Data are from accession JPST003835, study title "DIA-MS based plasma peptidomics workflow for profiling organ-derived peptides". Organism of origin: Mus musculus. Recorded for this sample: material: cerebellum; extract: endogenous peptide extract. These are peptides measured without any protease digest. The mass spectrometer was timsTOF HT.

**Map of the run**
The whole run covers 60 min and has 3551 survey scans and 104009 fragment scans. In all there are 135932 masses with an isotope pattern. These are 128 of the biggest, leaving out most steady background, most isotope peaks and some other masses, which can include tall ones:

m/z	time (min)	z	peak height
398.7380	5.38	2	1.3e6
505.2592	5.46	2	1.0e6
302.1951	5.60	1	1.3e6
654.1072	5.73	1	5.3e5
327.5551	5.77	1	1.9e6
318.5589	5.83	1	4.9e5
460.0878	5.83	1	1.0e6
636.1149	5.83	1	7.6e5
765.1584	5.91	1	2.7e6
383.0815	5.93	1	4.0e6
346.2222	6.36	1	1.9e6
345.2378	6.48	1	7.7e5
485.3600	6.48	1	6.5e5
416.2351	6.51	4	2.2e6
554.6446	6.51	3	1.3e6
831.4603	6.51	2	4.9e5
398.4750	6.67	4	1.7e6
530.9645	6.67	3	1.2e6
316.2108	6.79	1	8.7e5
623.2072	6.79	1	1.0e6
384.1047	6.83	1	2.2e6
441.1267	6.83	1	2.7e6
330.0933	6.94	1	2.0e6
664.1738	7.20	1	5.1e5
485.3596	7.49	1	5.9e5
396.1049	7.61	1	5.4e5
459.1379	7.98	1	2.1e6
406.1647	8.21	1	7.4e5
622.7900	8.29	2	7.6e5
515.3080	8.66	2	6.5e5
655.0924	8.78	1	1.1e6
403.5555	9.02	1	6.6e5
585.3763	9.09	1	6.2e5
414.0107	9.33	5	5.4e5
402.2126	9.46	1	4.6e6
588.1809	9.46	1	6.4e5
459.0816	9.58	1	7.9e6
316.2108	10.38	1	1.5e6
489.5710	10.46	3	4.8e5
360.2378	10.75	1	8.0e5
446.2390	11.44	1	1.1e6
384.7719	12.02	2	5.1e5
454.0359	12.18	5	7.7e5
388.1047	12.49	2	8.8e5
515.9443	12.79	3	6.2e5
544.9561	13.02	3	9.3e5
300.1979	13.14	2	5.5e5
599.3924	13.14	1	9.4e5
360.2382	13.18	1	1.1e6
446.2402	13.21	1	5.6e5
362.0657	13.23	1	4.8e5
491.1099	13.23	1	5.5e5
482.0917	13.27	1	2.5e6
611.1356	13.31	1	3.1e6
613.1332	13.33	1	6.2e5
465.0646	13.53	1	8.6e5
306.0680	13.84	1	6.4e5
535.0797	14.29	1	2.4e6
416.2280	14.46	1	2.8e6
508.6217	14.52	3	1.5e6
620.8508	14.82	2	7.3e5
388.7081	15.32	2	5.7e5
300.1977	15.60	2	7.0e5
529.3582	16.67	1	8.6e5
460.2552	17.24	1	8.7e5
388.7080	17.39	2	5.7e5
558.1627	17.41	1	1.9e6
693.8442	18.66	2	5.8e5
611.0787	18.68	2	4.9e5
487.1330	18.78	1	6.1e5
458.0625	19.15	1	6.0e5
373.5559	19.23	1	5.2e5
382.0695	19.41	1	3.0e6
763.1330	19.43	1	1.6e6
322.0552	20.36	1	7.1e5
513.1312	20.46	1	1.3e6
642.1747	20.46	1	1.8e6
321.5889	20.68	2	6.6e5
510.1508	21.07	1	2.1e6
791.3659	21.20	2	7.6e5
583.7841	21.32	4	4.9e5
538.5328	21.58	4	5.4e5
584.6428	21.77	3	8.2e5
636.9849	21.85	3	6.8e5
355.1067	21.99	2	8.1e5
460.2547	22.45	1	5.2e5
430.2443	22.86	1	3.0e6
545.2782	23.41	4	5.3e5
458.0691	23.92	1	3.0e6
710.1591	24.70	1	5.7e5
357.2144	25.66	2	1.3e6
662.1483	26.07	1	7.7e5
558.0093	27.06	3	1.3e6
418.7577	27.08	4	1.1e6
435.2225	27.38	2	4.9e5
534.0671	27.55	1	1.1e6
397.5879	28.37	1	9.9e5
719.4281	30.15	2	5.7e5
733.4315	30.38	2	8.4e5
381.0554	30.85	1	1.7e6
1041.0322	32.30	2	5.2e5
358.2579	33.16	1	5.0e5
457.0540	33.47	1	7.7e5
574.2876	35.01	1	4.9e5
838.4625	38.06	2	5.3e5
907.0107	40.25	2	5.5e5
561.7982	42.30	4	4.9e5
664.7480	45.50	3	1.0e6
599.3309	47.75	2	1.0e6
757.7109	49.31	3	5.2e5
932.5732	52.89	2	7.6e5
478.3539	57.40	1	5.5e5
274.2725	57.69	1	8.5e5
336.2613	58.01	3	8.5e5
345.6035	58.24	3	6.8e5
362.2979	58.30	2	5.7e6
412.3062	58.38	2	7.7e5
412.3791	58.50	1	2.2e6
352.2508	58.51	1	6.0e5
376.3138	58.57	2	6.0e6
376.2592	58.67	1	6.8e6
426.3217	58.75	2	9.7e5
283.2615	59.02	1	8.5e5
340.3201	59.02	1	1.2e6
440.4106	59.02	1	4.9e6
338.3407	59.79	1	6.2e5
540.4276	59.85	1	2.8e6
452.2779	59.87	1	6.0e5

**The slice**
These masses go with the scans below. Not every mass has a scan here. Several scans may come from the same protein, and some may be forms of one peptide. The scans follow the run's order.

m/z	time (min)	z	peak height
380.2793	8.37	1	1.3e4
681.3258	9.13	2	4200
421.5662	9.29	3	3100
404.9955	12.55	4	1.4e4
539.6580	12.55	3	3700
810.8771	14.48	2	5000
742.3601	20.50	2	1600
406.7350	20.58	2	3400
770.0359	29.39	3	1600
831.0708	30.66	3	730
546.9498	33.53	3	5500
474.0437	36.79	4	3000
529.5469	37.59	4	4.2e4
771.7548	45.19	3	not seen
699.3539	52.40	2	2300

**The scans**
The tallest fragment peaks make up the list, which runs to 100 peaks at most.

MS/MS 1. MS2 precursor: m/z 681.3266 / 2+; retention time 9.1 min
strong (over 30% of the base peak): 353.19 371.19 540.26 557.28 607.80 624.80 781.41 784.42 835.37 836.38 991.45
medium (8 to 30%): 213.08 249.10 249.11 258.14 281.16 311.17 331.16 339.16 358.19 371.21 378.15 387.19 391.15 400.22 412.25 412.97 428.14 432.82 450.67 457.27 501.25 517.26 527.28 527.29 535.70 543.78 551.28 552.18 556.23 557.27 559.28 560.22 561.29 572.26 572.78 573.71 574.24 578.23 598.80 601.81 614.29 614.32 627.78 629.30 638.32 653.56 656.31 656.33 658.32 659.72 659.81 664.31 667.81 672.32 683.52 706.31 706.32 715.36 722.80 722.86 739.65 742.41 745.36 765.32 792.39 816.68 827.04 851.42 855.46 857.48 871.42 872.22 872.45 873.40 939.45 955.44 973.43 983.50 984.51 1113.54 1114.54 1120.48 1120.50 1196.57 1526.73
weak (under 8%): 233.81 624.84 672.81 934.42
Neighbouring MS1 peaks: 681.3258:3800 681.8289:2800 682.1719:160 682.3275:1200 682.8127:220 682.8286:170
Fragment annotation: 249.11 y2 +TE, 378.15 y3 +E, 578.23 y5 +AE, 706.32 y6 +K, 835.37 y7 +E, 934.42 y8 +V, 991.45 y9 +G, 1120.50 y10 +E, 624.80 y11++ +K, 371.19 b3 +(+42.01)-AKE, 527.28 b5 +GV, 656.33 b6 +E, 784.42 b7 +K, 855.46 b8 +A, 984.51 b9 +E, 1113.54 b10 +E, 557.28 b10++, 607.80 b11++ +T, 560.22 y5-H2O, 973.43 y9-H2O, 353.19 b3-H2O, 638.32 b6-H2O, 1196.57 b11-H2O, 598.80 b11-H2O++, 672.32 parent-H2O++, 672.81 parent-NH3++, 1114.54 b10 13C
Proposed peptide: (+42.01)-AKEGVEKAEETE (secure, 99%)

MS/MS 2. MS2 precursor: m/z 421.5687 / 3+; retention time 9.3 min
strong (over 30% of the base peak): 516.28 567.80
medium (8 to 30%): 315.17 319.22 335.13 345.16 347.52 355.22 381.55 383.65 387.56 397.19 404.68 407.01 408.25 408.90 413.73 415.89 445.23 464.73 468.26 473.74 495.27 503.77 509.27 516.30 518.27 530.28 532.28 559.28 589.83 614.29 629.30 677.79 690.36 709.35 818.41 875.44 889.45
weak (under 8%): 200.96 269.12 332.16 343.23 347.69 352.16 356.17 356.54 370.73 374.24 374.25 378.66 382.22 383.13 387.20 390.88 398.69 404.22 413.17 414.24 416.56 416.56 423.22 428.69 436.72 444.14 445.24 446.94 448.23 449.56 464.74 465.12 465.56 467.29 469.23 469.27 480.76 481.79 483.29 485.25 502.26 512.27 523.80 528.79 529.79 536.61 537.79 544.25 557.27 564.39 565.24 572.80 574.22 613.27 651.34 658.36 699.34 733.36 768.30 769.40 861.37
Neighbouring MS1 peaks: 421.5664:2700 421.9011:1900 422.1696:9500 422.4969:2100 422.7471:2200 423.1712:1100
Fragment annotation: 374.24 y4, 468.26 y8++, 503.77 y9++ +A, 532.28 y10++ +G, 567.80 y11++ +A, 889.45 b8, 445.23 b8++, 509.27 b9++ +K, 537.79 b10++ +G, 559.28 y11-NH3++, 436.72 b8-NH3++, 528.79 b10-H2O++, 415.89 parent-NH3+++
Proposed peptide: KAGAEREFKGLG (secure, 98%)

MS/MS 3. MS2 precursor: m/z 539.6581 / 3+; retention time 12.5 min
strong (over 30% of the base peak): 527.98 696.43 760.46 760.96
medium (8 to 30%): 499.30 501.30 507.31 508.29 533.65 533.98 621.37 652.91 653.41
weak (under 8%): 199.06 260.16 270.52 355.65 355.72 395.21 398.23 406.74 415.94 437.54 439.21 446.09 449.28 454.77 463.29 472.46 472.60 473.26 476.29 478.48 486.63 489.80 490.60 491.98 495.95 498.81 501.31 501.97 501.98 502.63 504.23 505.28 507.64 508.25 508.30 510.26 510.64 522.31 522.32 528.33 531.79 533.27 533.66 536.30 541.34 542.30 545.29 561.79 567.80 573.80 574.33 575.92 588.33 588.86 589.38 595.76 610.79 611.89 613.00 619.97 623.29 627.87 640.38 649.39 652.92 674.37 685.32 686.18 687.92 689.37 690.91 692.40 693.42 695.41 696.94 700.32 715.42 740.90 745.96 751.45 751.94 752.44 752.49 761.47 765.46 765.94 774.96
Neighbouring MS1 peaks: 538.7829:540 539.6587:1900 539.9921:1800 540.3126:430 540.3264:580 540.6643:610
Fragment annotation: 395.21 y3 +GYR, 508.29 y4 +L, 621.37 y5 +I, 692.40 y6 +A, 588.86 y10++, 652.91 y11++ +K, 696.43 y12++ +S, 760.46 y13++ +Q, 507.31 y13+++, 406.74 b7++, 463.29 b8++ +I, 498.81 b9++ +A, 611.89 b11++ +IL, 687.92 y12-NH3++, 751.45 y13-H2O++, 751.94 y13-NH3++, 510.26 b5-H2O, 398.23 b7-NH3++, 454.77 b8-NH3++, 489.80 b9-H2O++, 533.65 parent-H2O+++, 533.98 parent-NH3+++, 760.96 y13++ 13C
Proposed peptide: PQSKSRKIAILGYR (secure, 99%)

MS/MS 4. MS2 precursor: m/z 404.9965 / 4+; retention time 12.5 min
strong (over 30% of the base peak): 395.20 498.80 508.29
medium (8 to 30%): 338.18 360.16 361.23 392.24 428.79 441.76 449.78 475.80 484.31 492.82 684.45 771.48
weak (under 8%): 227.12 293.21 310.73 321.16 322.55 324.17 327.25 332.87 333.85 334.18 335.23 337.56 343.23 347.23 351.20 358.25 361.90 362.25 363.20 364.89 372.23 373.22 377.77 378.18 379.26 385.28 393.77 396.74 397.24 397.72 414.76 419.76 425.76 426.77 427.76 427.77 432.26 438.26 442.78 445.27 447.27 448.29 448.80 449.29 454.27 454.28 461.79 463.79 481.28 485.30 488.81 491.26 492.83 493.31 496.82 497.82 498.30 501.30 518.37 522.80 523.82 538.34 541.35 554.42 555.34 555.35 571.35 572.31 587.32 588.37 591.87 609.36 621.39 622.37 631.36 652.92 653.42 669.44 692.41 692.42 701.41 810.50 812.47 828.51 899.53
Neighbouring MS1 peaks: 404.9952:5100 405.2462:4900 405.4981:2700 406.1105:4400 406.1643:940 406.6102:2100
Same neutral mass as scan 3, at another charge and at about the same time. The peaks in common include scan 3's b9++, y3, y4, y6 and y11++.
Fragment annotation: 338.18 y2 +YR, 395.20 y3 +G, 508.29 y4 +L, 692.41 y6 +AI, 652.92 y11++, 812.47 b7, 498.80 b9++ +IA, 332.87 b9+++, 555.34 b10++ +I, 321.16 y2-NH3, 378.18 y3-NH3, 491.26 y4-NH3, 334.18 b6-NH3++, 454.28 b8-H2O++, 372.23 internal KSR
Proposed peptide: PQSKSRKIAILGYR (secure, 99%)

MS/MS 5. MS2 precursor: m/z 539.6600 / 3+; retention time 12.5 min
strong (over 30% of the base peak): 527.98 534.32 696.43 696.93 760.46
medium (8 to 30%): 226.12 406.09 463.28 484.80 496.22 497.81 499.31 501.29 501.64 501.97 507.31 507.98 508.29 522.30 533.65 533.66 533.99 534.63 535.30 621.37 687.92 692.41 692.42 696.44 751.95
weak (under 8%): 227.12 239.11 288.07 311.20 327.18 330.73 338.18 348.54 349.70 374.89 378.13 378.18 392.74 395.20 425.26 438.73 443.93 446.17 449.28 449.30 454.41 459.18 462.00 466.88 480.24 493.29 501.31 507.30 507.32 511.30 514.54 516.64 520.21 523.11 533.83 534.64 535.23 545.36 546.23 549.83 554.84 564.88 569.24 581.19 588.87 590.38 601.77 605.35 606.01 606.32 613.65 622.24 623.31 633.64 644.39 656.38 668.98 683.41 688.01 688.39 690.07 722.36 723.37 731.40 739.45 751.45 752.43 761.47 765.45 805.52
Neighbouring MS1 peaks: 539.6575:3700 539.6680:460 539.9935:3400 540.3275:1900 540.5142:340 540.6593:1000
The same neutral mass as scan 4, in a different charge state and at about the same time. The peaks in common include scan 4's y2, y3, y4 and y6.
Fragment annotation: 338.18 y2 +YR, 395.20 y3 +G, 508.29 y4 +L, 621.37 y5 +I, 692.41 y6 +A, 588.87 y10++, 696.43 y12++ +SK, 760.46 y13++ +Q, 507.31 y13+++, 226.12 b2 +PQ, 463.28 b8++, 378.18 y3-NH3, 644.39 y11-NH3++, 687.92 y12-NH3++, 751.45 y13-H2O++, 751.95 y13-NH3++, 533.65 parent-H2O+++, 533.99 parent-NH3+++, 534.32 parent-NH3+++ 13C, 696.93 y12++ 13C
Proposed peptide: PQSKSRKIAILGYR (secure, 99%)

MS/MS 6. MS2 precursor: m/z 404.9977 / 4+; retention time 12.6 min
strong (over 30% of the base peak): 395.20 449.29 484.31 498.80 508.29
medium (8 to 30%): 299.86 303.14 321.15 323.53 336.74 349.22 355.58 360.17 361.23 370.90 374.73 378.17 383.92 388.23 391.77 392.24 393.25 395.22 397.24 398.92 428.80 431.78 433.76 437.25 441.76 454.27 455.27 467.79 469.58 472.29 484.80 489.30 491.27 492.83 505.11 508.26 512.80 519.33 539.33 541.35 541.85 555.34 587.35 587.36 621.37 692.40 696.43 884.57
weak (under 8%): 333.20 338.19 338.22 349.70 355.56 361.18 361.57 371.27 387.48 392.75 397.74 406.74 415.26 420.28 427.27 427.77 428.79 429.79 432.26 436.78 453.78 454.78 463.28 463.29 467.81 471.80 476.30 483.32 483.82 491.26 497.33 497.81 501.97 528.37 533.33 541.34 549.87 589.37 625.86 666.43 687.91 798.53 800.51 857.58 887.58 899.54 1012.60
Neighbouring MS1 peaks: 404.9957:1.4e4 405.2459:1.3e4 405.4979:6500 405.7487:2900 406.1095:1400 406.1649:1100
The same neutral mass as scan 5, at another charge and at about the same time. Recurring here: scan 5's b8++, y3, y4, y5, y6 and y12++.
Fragment annotation: 395.20 y3 +GYR, 508.29 y4 +L, 621.37 y5 +I, 692.40 y6 +A, 696.43 y12++, 406.74 b7++, 463.29 b8++ +I, 498.80 b9++ +A, 555.34 b10++ +I, 427.27 b12+++ +LG, 321.15 y2-NH3, 378.17 y3-NH3, 491.26 y4-NH3, 338.19 y6-NH3++, 687.91 y12-NH3++, 397.74 b7-H2O++, 454.27 b8-H2O++
Proposed peptide: PQSKSRKIAILGYR (secure, 99%)

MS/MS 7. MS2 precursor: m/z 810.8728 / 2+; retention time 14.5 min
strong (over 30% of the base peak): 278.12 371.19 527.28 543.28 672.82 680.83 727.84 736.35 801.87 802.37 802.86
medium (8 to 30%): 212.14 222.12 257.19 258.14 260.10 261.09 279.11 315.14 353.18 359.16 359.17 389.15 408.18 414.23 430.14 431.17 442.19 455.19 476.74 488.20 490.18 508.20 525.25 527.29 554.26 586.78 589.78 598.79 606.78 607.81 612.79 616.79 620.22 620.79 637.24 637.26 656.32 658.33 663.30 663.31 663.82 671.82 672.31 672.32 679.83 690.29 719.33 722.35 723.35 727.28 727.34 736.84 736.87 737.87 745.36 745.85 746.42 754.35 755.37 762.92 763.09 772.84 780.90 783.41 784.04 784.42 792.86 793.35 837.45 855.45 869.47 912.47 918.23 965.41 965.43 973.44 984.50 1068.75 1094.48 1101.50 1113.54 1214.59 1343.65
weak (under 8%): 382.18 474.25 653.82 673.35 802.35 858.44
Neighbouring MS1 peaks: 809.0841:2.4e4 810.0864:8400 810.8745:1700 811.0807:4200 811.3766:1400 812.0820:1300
Against scan 1, this peptide measures about 259.09 Da heavier. Shared peaks include that scan's b3, b5, b6, b7, b8, b9, b10 and b11++. Moved by the same mass, divided by the ion's charge: scan 1's y2 to 508.20 (y4 here), y3 to 637.26 (y5 here), y6 to 965.43 (y8 here), y7 to 1094.48 (y9 here), y11++ to 754.35 (y13++ here).
Fragment annotation: 278.12 y2 +QM, 508.20 y4 +TE, 637.26 y5 +E, 965.43 y8 +KAE, 1094.48 y9 +E, 690.29 y12++ +EGV, 754.35 y13++ +K, 371.19 b3 +(+42.01)-AKE, 527.28 b5 +GV, 656.32 b6 +E, 784.42 b7 +K, 855.45 b8 +A, 984.50 b9 +E, 1113.54 b10 +E, 1214.59 b11 +T, 607.81 b11++, 1343.65 b12 +E, 672.32 b12++, 736.35 b13++ +Q, 260.10 y2-H2O, 261.09 y2-NH3, 389.15 y3-H2O, 620.22 y5-NH3, 745.85 y13-NH3++, 353.18 b3-H2O, 837.45 b8-H2O, 598.79 b11-H2O++, 663.31 b12-H2O++, 727.34 b13-H2O++, 727.84 b13-NH3++, 801.87 parent-H2O++, 802.37 parent-NH3++, 359.16 internal TEQ, 414.23 internal KEGV, 488.20 internal ETEQ
Proposed peptide: (+42.01)-AKEGVEKAEETEQM (secure, 99%)

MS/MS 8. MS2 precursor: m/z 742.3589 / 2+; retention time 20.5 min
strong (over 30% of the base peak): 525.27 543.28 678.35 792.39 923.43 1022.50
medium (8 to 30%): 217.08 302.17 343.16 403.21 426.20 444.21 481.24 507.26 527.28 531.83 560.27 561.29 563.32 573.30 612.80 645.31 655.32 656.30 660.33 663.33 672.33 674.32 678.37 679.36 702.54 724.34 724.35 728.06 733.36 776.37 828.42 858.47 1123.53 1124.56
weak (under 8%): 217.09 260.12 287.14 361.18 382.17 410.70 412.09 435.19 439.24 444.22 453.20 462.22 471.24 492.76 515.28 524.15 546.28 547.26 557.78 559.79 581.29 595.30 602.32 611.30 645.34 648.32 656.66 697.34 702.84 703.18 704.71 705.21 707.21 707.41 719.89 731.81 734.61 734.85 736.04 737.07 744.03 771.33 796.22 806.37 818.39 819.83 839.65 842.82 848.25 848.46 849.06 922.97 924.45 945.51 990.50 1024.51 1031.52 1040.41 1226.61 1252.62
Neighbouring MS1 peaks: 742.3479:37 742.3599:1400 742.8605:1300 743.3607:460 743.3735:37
Fragment annotation: 453.20 y4, 581.29 y5 +K, 678.35 y6 +P, 792.39 y7 +N, 923.43 y8 +M, 1022.50 y9 +V, 1123.53 y10 +T, 612.80 y11++ +T, 663.33 y12++ +T, 260.12 b3 +SAT, 361.18 b4 +T, 462.22 b5 +T, 561.29 b6 +V, 806.37 b8 +MN, 1031.52 b10 +PK, 217.08 y2-H2O, 435.19 y4-H2O, 660.33 y6-H2O, 343.16 b4-H2O, 444.21 b5-H2O, 543.28 b6-H2O, 674.32 b7-H2O, 507.26 b10-H2O++, 733.36 parent-H2O++, 302.17 internal TTV, 471.24 internal MNPK, 573.30 internal PKFAE
Proposed peptide: SATTTVMNPKFAES (secure, 99%)

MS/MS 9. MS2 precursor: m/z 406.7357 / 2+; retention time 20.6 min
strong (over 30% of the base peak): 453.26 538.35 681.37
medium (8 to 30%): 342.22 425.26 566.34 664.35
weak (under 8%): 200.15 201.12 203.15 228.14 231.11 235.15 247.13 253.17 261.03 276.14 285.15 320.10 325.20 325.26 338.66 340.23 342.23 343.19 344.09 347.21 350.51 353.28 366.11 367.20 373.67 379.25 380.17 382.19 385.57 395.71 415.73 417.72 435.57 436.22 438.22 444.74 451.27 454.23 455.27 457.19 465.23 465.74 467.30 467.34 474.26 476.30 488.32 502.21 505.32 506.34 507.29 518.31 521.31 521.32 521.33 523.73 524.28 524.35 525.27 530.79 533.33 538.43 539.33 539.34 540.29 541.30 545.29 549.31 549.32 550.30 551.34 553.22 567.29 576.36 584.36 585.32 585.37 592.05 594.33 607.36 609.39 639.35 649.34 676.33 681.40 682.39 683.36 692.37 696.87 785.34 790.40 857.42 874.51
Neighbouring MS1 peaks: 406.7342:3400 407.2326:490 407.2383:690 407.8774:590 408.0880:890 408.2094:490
Fragment annotation: 247.13 y2 +DL, 585.32 y5 +PQL, 228.14 b2 +RA, 325.20 b3 +P, 453.26 b4 +Q, 566.34 b5 +L, 681.37 b6 +D, 549.31 b5-NH3, 664.35 b6-NH3, 200.15 a2, 425.26 a4, 538.35 a5, 454.23 internal PQLD
Proposed peptide: RAPQLDL (favoured, 65%) or something unlisted (outside chance, 35%)

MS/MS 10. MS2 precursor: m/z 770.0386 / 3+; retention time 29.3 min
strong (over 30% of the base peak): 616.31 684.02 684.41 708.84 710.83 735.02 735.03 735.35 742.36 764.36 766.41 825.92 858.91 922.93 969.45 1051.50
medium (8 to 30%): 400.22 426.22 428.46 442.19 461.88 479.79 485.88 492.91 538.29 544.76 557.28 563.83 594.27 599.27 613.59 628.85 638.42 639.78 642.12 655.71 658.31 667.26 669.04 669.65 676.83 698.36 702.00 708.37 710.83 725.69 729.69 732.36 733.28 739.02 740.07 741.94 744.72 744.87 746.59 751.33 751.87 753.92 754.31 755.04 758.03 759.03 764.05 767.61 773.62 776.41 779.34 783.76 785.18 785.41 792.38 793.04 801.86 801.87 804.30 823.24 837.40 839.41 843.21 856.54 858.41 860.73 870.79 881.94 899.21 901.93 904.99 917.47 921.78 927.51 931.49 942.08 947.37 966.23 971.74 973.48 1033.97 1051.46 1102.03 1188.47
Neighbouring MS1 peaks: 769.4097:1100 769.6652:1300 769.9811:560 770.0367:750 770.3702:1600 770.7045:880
Fragment annotation: 837.40 y7, 969.45 y17++, 1033.97 y18++ +E, 557.28 b10++, 801.87 b14++, 858.41 b15++ +I, 922.93 b16++ +E, 1051.50 b18++ +KE, 1102.03 b19++ +T, 766.41 b7-H2O, 764.36 parent-NH3+++, 858.91 b15++ 13C
Proposed peptide: (+42.01)-AKEGVEKAEETEQMIEKETS (probable, 90%)

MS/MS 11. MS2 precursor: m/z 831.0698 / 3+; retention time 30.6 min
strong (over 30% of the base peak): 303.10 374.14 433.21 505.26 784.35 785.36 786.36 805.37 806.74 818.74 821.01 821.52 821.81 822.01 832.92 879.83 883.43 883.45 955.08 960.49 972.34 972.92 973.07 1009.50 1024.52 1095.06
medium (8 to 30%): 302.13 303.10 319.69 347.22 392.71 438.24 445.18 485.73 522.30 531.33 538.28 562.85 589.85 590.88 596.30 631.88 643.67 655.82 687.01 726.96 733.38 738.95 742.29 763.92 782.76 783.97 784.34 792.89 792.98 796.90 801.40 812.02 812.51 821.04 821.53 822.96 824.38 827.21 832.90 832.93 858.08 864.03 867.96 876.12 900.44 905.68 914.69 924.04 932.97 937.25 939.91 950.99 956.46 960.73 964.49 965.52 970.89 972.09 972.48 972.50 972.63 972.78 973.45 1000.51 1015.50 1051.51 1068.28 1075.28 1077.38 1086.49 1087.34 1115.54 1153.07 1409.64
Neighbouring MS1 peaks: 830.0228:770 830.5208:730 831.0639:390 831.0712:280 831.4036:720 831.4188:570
Fragment annotation: 784.35 y8, 883.43 y9 +V, 485.73 y10++ +S, 1095.06 y22++, 303.10 b2 +(+42.01)-ME, 374.14 b3 +A, 445.18 b4 +A, 786.36 b7 +QGR, 956.46 b9 +LG, 1051.51 b20++, 1115.54 b21++ +Q, 433.21 y9-H2O++, 950.99 y19-H2O++, 1015.50 y20-NH3++
Proposed peptide: (+42.01)-MEAAQGRLGPEPELSVGAEHQAAT (probable, 90%)

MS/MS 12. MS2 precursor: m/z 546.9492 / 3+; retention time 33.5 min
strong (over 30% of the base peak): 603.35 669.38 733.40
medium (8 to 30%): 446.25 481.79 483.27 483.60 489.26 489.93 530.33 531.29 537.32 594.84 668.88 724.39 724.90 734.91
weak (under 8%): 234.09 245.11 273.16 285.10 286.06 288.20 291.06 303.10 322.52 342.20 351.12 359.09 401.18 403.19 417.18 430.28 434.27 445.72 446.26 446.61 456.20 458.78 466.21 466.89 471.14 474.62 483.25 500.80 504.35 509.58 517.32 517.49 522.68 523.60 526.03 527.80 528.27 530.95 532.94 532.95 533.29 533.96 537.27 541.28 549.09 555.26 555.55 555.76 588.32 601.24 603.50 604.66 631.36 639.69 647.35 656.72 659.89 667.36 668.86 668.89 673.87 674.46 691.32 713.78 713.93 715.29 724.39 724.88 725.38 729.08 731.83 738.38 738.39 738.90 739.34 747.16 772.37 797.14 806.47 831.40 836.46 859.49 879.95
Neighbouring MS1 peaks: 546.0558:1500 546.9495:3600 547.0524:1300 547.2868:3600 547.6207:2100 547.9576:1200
Fragment annotation: 288.20 y2 +LR, 530.33 y4 +LE, 806.47 y6 +IY, 481.79 y7++ +R, 603.35 y9++ +DK, 668.88 y10++ +M, 446.25 y10+++, 733.40 y11++ +E, 489.26 y11+++, 303.10 b2 +(+42.01)-ME, 417.18 b6++, 555.26 b8++ +IY, 537.32 y8-NH3++, 594.84 y9-NH3++, 724.39 y11-H2O++, 724.88 y11-NH3++, 541.28 parent-NH3+++, 669.38 y10++ 13C, 724.90 y11-H2O++ 13C, 725.38 y11-NH3++ 13C
Proposed peptide: (+42.01)-MEMDKRIYLELR (secure, 99%)

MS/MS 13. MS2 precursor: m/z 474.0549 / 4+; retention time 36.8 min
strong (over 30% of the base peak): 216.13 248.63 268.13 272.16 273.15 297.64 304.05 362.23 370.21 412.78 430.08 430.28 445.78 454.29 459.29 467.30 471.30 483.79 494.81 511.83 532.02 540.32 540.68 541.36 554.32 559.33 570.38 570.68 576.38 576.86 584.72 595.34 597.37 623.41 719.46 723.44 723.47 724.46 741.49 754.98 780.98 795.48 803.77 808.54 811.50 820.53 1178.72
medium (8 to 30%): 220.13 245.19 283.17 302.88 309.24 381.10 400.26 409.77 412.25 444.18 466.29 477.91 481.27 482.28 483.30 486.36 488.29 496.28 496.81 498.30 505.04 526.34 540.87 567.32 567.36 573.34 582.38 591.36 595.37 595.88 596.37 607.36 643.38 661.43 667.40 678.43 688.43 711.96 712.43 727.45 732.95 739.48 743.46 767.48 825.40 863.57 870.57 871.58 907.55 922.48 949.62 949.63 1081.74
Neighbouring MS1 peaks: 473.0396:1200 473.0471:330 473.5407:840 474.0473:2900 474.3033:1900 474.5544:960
Fragment annotation: 245.19 y2 +LL, 486.36 y4 +KL, 870.57 y7 +ERV, 540.87 y9++ +PI, 576.38 y10++ +A, 661.43 y12++ +AV, 711.96 y13++ +T, 471.30 b5, 643.38 b7 +TA, 767.48 y14-NH3++, 554.32 b6-H2O, 795.48 b9-H2O, 871.58 y7 13C
Proposed peptide: AAISKTAVAPIERVKLLL (probable, 90%)

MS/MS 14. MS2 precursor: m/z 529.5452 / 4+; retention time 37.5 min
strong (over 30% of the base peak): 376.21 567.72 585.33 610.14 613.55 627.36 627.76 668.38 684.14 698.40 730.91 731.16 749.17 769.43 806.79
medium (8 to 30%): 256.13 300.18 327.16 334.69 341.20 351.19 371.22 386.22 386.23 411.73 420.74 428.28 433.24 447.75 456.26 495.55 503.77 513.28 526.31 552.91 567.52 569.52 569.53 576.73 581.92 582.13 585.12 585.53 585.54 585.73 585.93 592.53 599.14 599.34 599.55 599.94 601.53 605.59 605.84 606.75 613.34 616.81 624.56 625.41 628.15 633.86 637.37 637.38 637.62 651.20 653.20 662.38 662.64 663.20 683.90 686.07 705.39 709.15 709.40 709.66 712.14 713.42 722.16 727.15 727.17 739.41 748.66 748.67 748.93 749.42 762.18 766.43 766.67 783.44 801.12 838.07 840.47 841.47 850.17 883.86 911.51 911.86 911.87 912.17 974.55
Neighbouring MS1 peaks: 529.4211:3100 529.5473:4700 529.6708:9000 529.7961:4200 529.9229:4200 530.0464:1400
Fragment annotation: 386.22 b4, 613.34 b7 +AVG, 769.43 b8 +R, 840.47 b9 +A, 420.74 b9++, 911.51 b10 +A, 456.26 b10++, 627.36 b13++ +VRS, 376.21 b8-H2O++, 411.73 b9-H2O++, 447.75 b10-NH3++
Proposed peptide: AASRAVGRAAVRSAQRSGTSVG (uncertain, 40%) or something unlisted (uncertain, 60%)

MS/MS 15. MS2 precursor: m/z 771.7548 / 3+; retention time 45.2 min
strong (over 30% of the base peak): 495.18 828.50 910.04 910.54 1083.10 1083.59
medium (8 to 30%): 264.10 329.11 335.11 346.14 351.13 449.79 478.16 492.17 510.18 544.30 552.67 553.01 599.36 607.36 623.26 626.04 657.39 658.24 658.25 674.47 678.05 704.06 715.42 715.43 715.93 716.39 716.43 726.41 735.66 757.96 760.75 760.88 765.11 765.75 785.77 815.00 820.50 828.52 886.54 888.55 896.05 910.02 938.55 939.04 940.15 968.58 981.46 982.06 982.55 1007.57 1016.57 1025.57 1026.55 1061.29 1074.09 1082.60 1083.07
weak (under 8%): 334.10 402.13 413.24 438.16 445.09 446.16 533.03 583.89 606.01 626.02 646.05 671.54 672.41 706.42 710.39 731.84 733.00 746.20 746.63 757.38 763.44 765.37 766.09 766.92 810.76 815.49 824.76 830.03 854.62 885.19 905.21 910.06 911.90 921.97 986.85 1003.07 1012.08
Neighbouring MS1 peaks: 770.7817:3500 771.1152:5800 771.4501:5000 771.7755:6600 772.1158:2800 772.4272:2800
Fragment annotation: 264.10 y2 +NM, 351.13 y3 +S, 438.16 y4 +S, 495.18 y5 +G, 658.25 y6 +Y, 544.30 b6, 657.39 b7 +L, 449.79 b9++ +LK, 715.42 b14++, 828.50 b16++ +IL, 910.04 b17++ +Y, 938.55 b18++ +G, 982.06 b19++ +S, 1025.57 b20++ +S, 1082.60 b21++ +N, 334.10 y3-NH3, 478.16 y5-NH3, 706.42 b14-H2O++, 763.44 b15-NH3++, 1016.57 b20-H2O++, 1074.09 b21-NH3++, 765.75 parent-H2O+++, 910.54 b17++ 13C
Proposed peptide: TGKGLSLLKPLGTYILYGSSNM (probable, 90%)

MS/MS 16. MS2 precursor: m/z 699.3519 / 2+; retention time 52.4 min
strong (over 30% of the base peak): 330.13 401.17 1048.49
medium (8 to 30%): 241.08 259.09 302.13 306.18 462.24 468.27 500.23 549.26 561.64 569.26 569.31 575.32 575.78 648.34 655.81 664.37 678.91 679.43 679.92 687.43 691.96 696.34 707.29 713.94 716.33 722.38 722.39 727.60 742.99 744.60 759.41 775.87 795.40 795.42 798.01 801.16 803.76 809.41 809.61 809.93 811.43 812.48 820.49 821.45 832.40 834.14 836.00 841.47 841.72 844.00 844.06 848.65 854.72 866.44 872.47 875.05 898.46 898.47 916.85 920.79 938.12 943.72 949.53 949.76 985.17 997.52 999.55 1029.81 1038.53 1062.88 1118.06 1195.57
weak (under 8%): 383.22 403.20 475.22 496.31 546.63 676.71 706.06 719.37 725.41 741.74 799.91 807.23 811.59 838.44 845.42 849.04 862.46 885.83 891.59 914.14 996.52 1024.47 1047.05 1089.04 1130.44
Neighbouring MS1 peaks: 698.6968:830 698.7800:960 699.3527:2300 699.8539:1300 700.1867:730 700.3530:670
Fragment annotation: 664.37 y6, 811.43 y7 +F, 898.47 y8 +S, 997.52 y9 +V, 259.09 b2 +(+42.01)-TD, 330.13 b3 +A, 401.17 b4 +A, 500.23 b5 +V, 1048.49 b10, 1195.57 b11 +F, 575.32 y5-H2O, 241.08 b2-H2O, 569.26 b6-H2O, 716.33 b7-H2O, 302.13 a3
Proposed peptide: (+42.01)-TDAAVSFAKDFLA (secure, 99%)

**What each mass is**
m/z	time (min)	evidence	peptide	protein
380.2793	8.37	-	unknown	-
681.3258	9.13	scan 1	(+42.01)-AKEGVEKAEETE	Vat1l
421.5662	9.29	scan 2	KAGAEREFKGLG	Slc25a5
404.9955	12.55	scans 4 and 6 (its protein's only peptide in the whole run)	PQSKSRKIAILGYR	Rheb (rests on one peptide)
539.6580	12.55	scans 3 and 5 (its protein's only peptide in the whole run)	PQSKSRKIAILGYR	Rheb (rests on one peptide)
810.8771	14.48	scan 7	(+42.01)-AKEGVEKAEETEQM	Vat1l
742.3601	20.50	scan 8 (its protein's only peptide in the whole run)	SATTTVMNPKFAES	Itgb2 (rests on one peptide)
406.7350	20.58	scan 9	RAPQLDL (uncertain)	-
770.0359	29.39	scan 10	(+42.01)-AKEGVEKAEETEQMIEKETS	Vat1l
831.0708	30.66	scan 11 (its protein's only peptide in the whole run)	(+42.01)-MEAAQGRLGPEPELSVGAEHQAAT	Borcs6 (rests on one peptide)
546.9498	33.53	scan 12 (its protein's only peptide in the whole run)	(+42.01)-MEMDKRIYLELR	Anp32a (rests on one peptide)
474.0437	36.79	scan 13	AAISKTAVAPIERVKLLL	Slc25a5
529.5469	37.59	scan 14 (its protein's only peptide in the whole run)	AASRAVGRAAVRSAQRSGTSVG (only a guess)	Akr7a2, if the peptide is right (rests on one peptide)
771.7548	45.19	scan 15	TGKGLSLLKPLGTYILYGSSNM	Vat1l
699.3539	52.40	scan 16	(+42.01)-TDAAVSFAKDFLA	Slc25a5

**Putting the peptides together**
- Scans 1, 7, 10 and 15: 4 peptides of Synaptic vesicle membrane protein VAT-1 homolog-like (Vat1l, Q80TB8). These scans cover residues 2-21 and 257-278 of its 417 residues.
- Scans 2, 13 and 16: 3 peptides of ADP/ATP translocase 2 (Slc25a5, P51881). These scans cover residues 2-14, 19-36 and 147-158 of its 298 residues.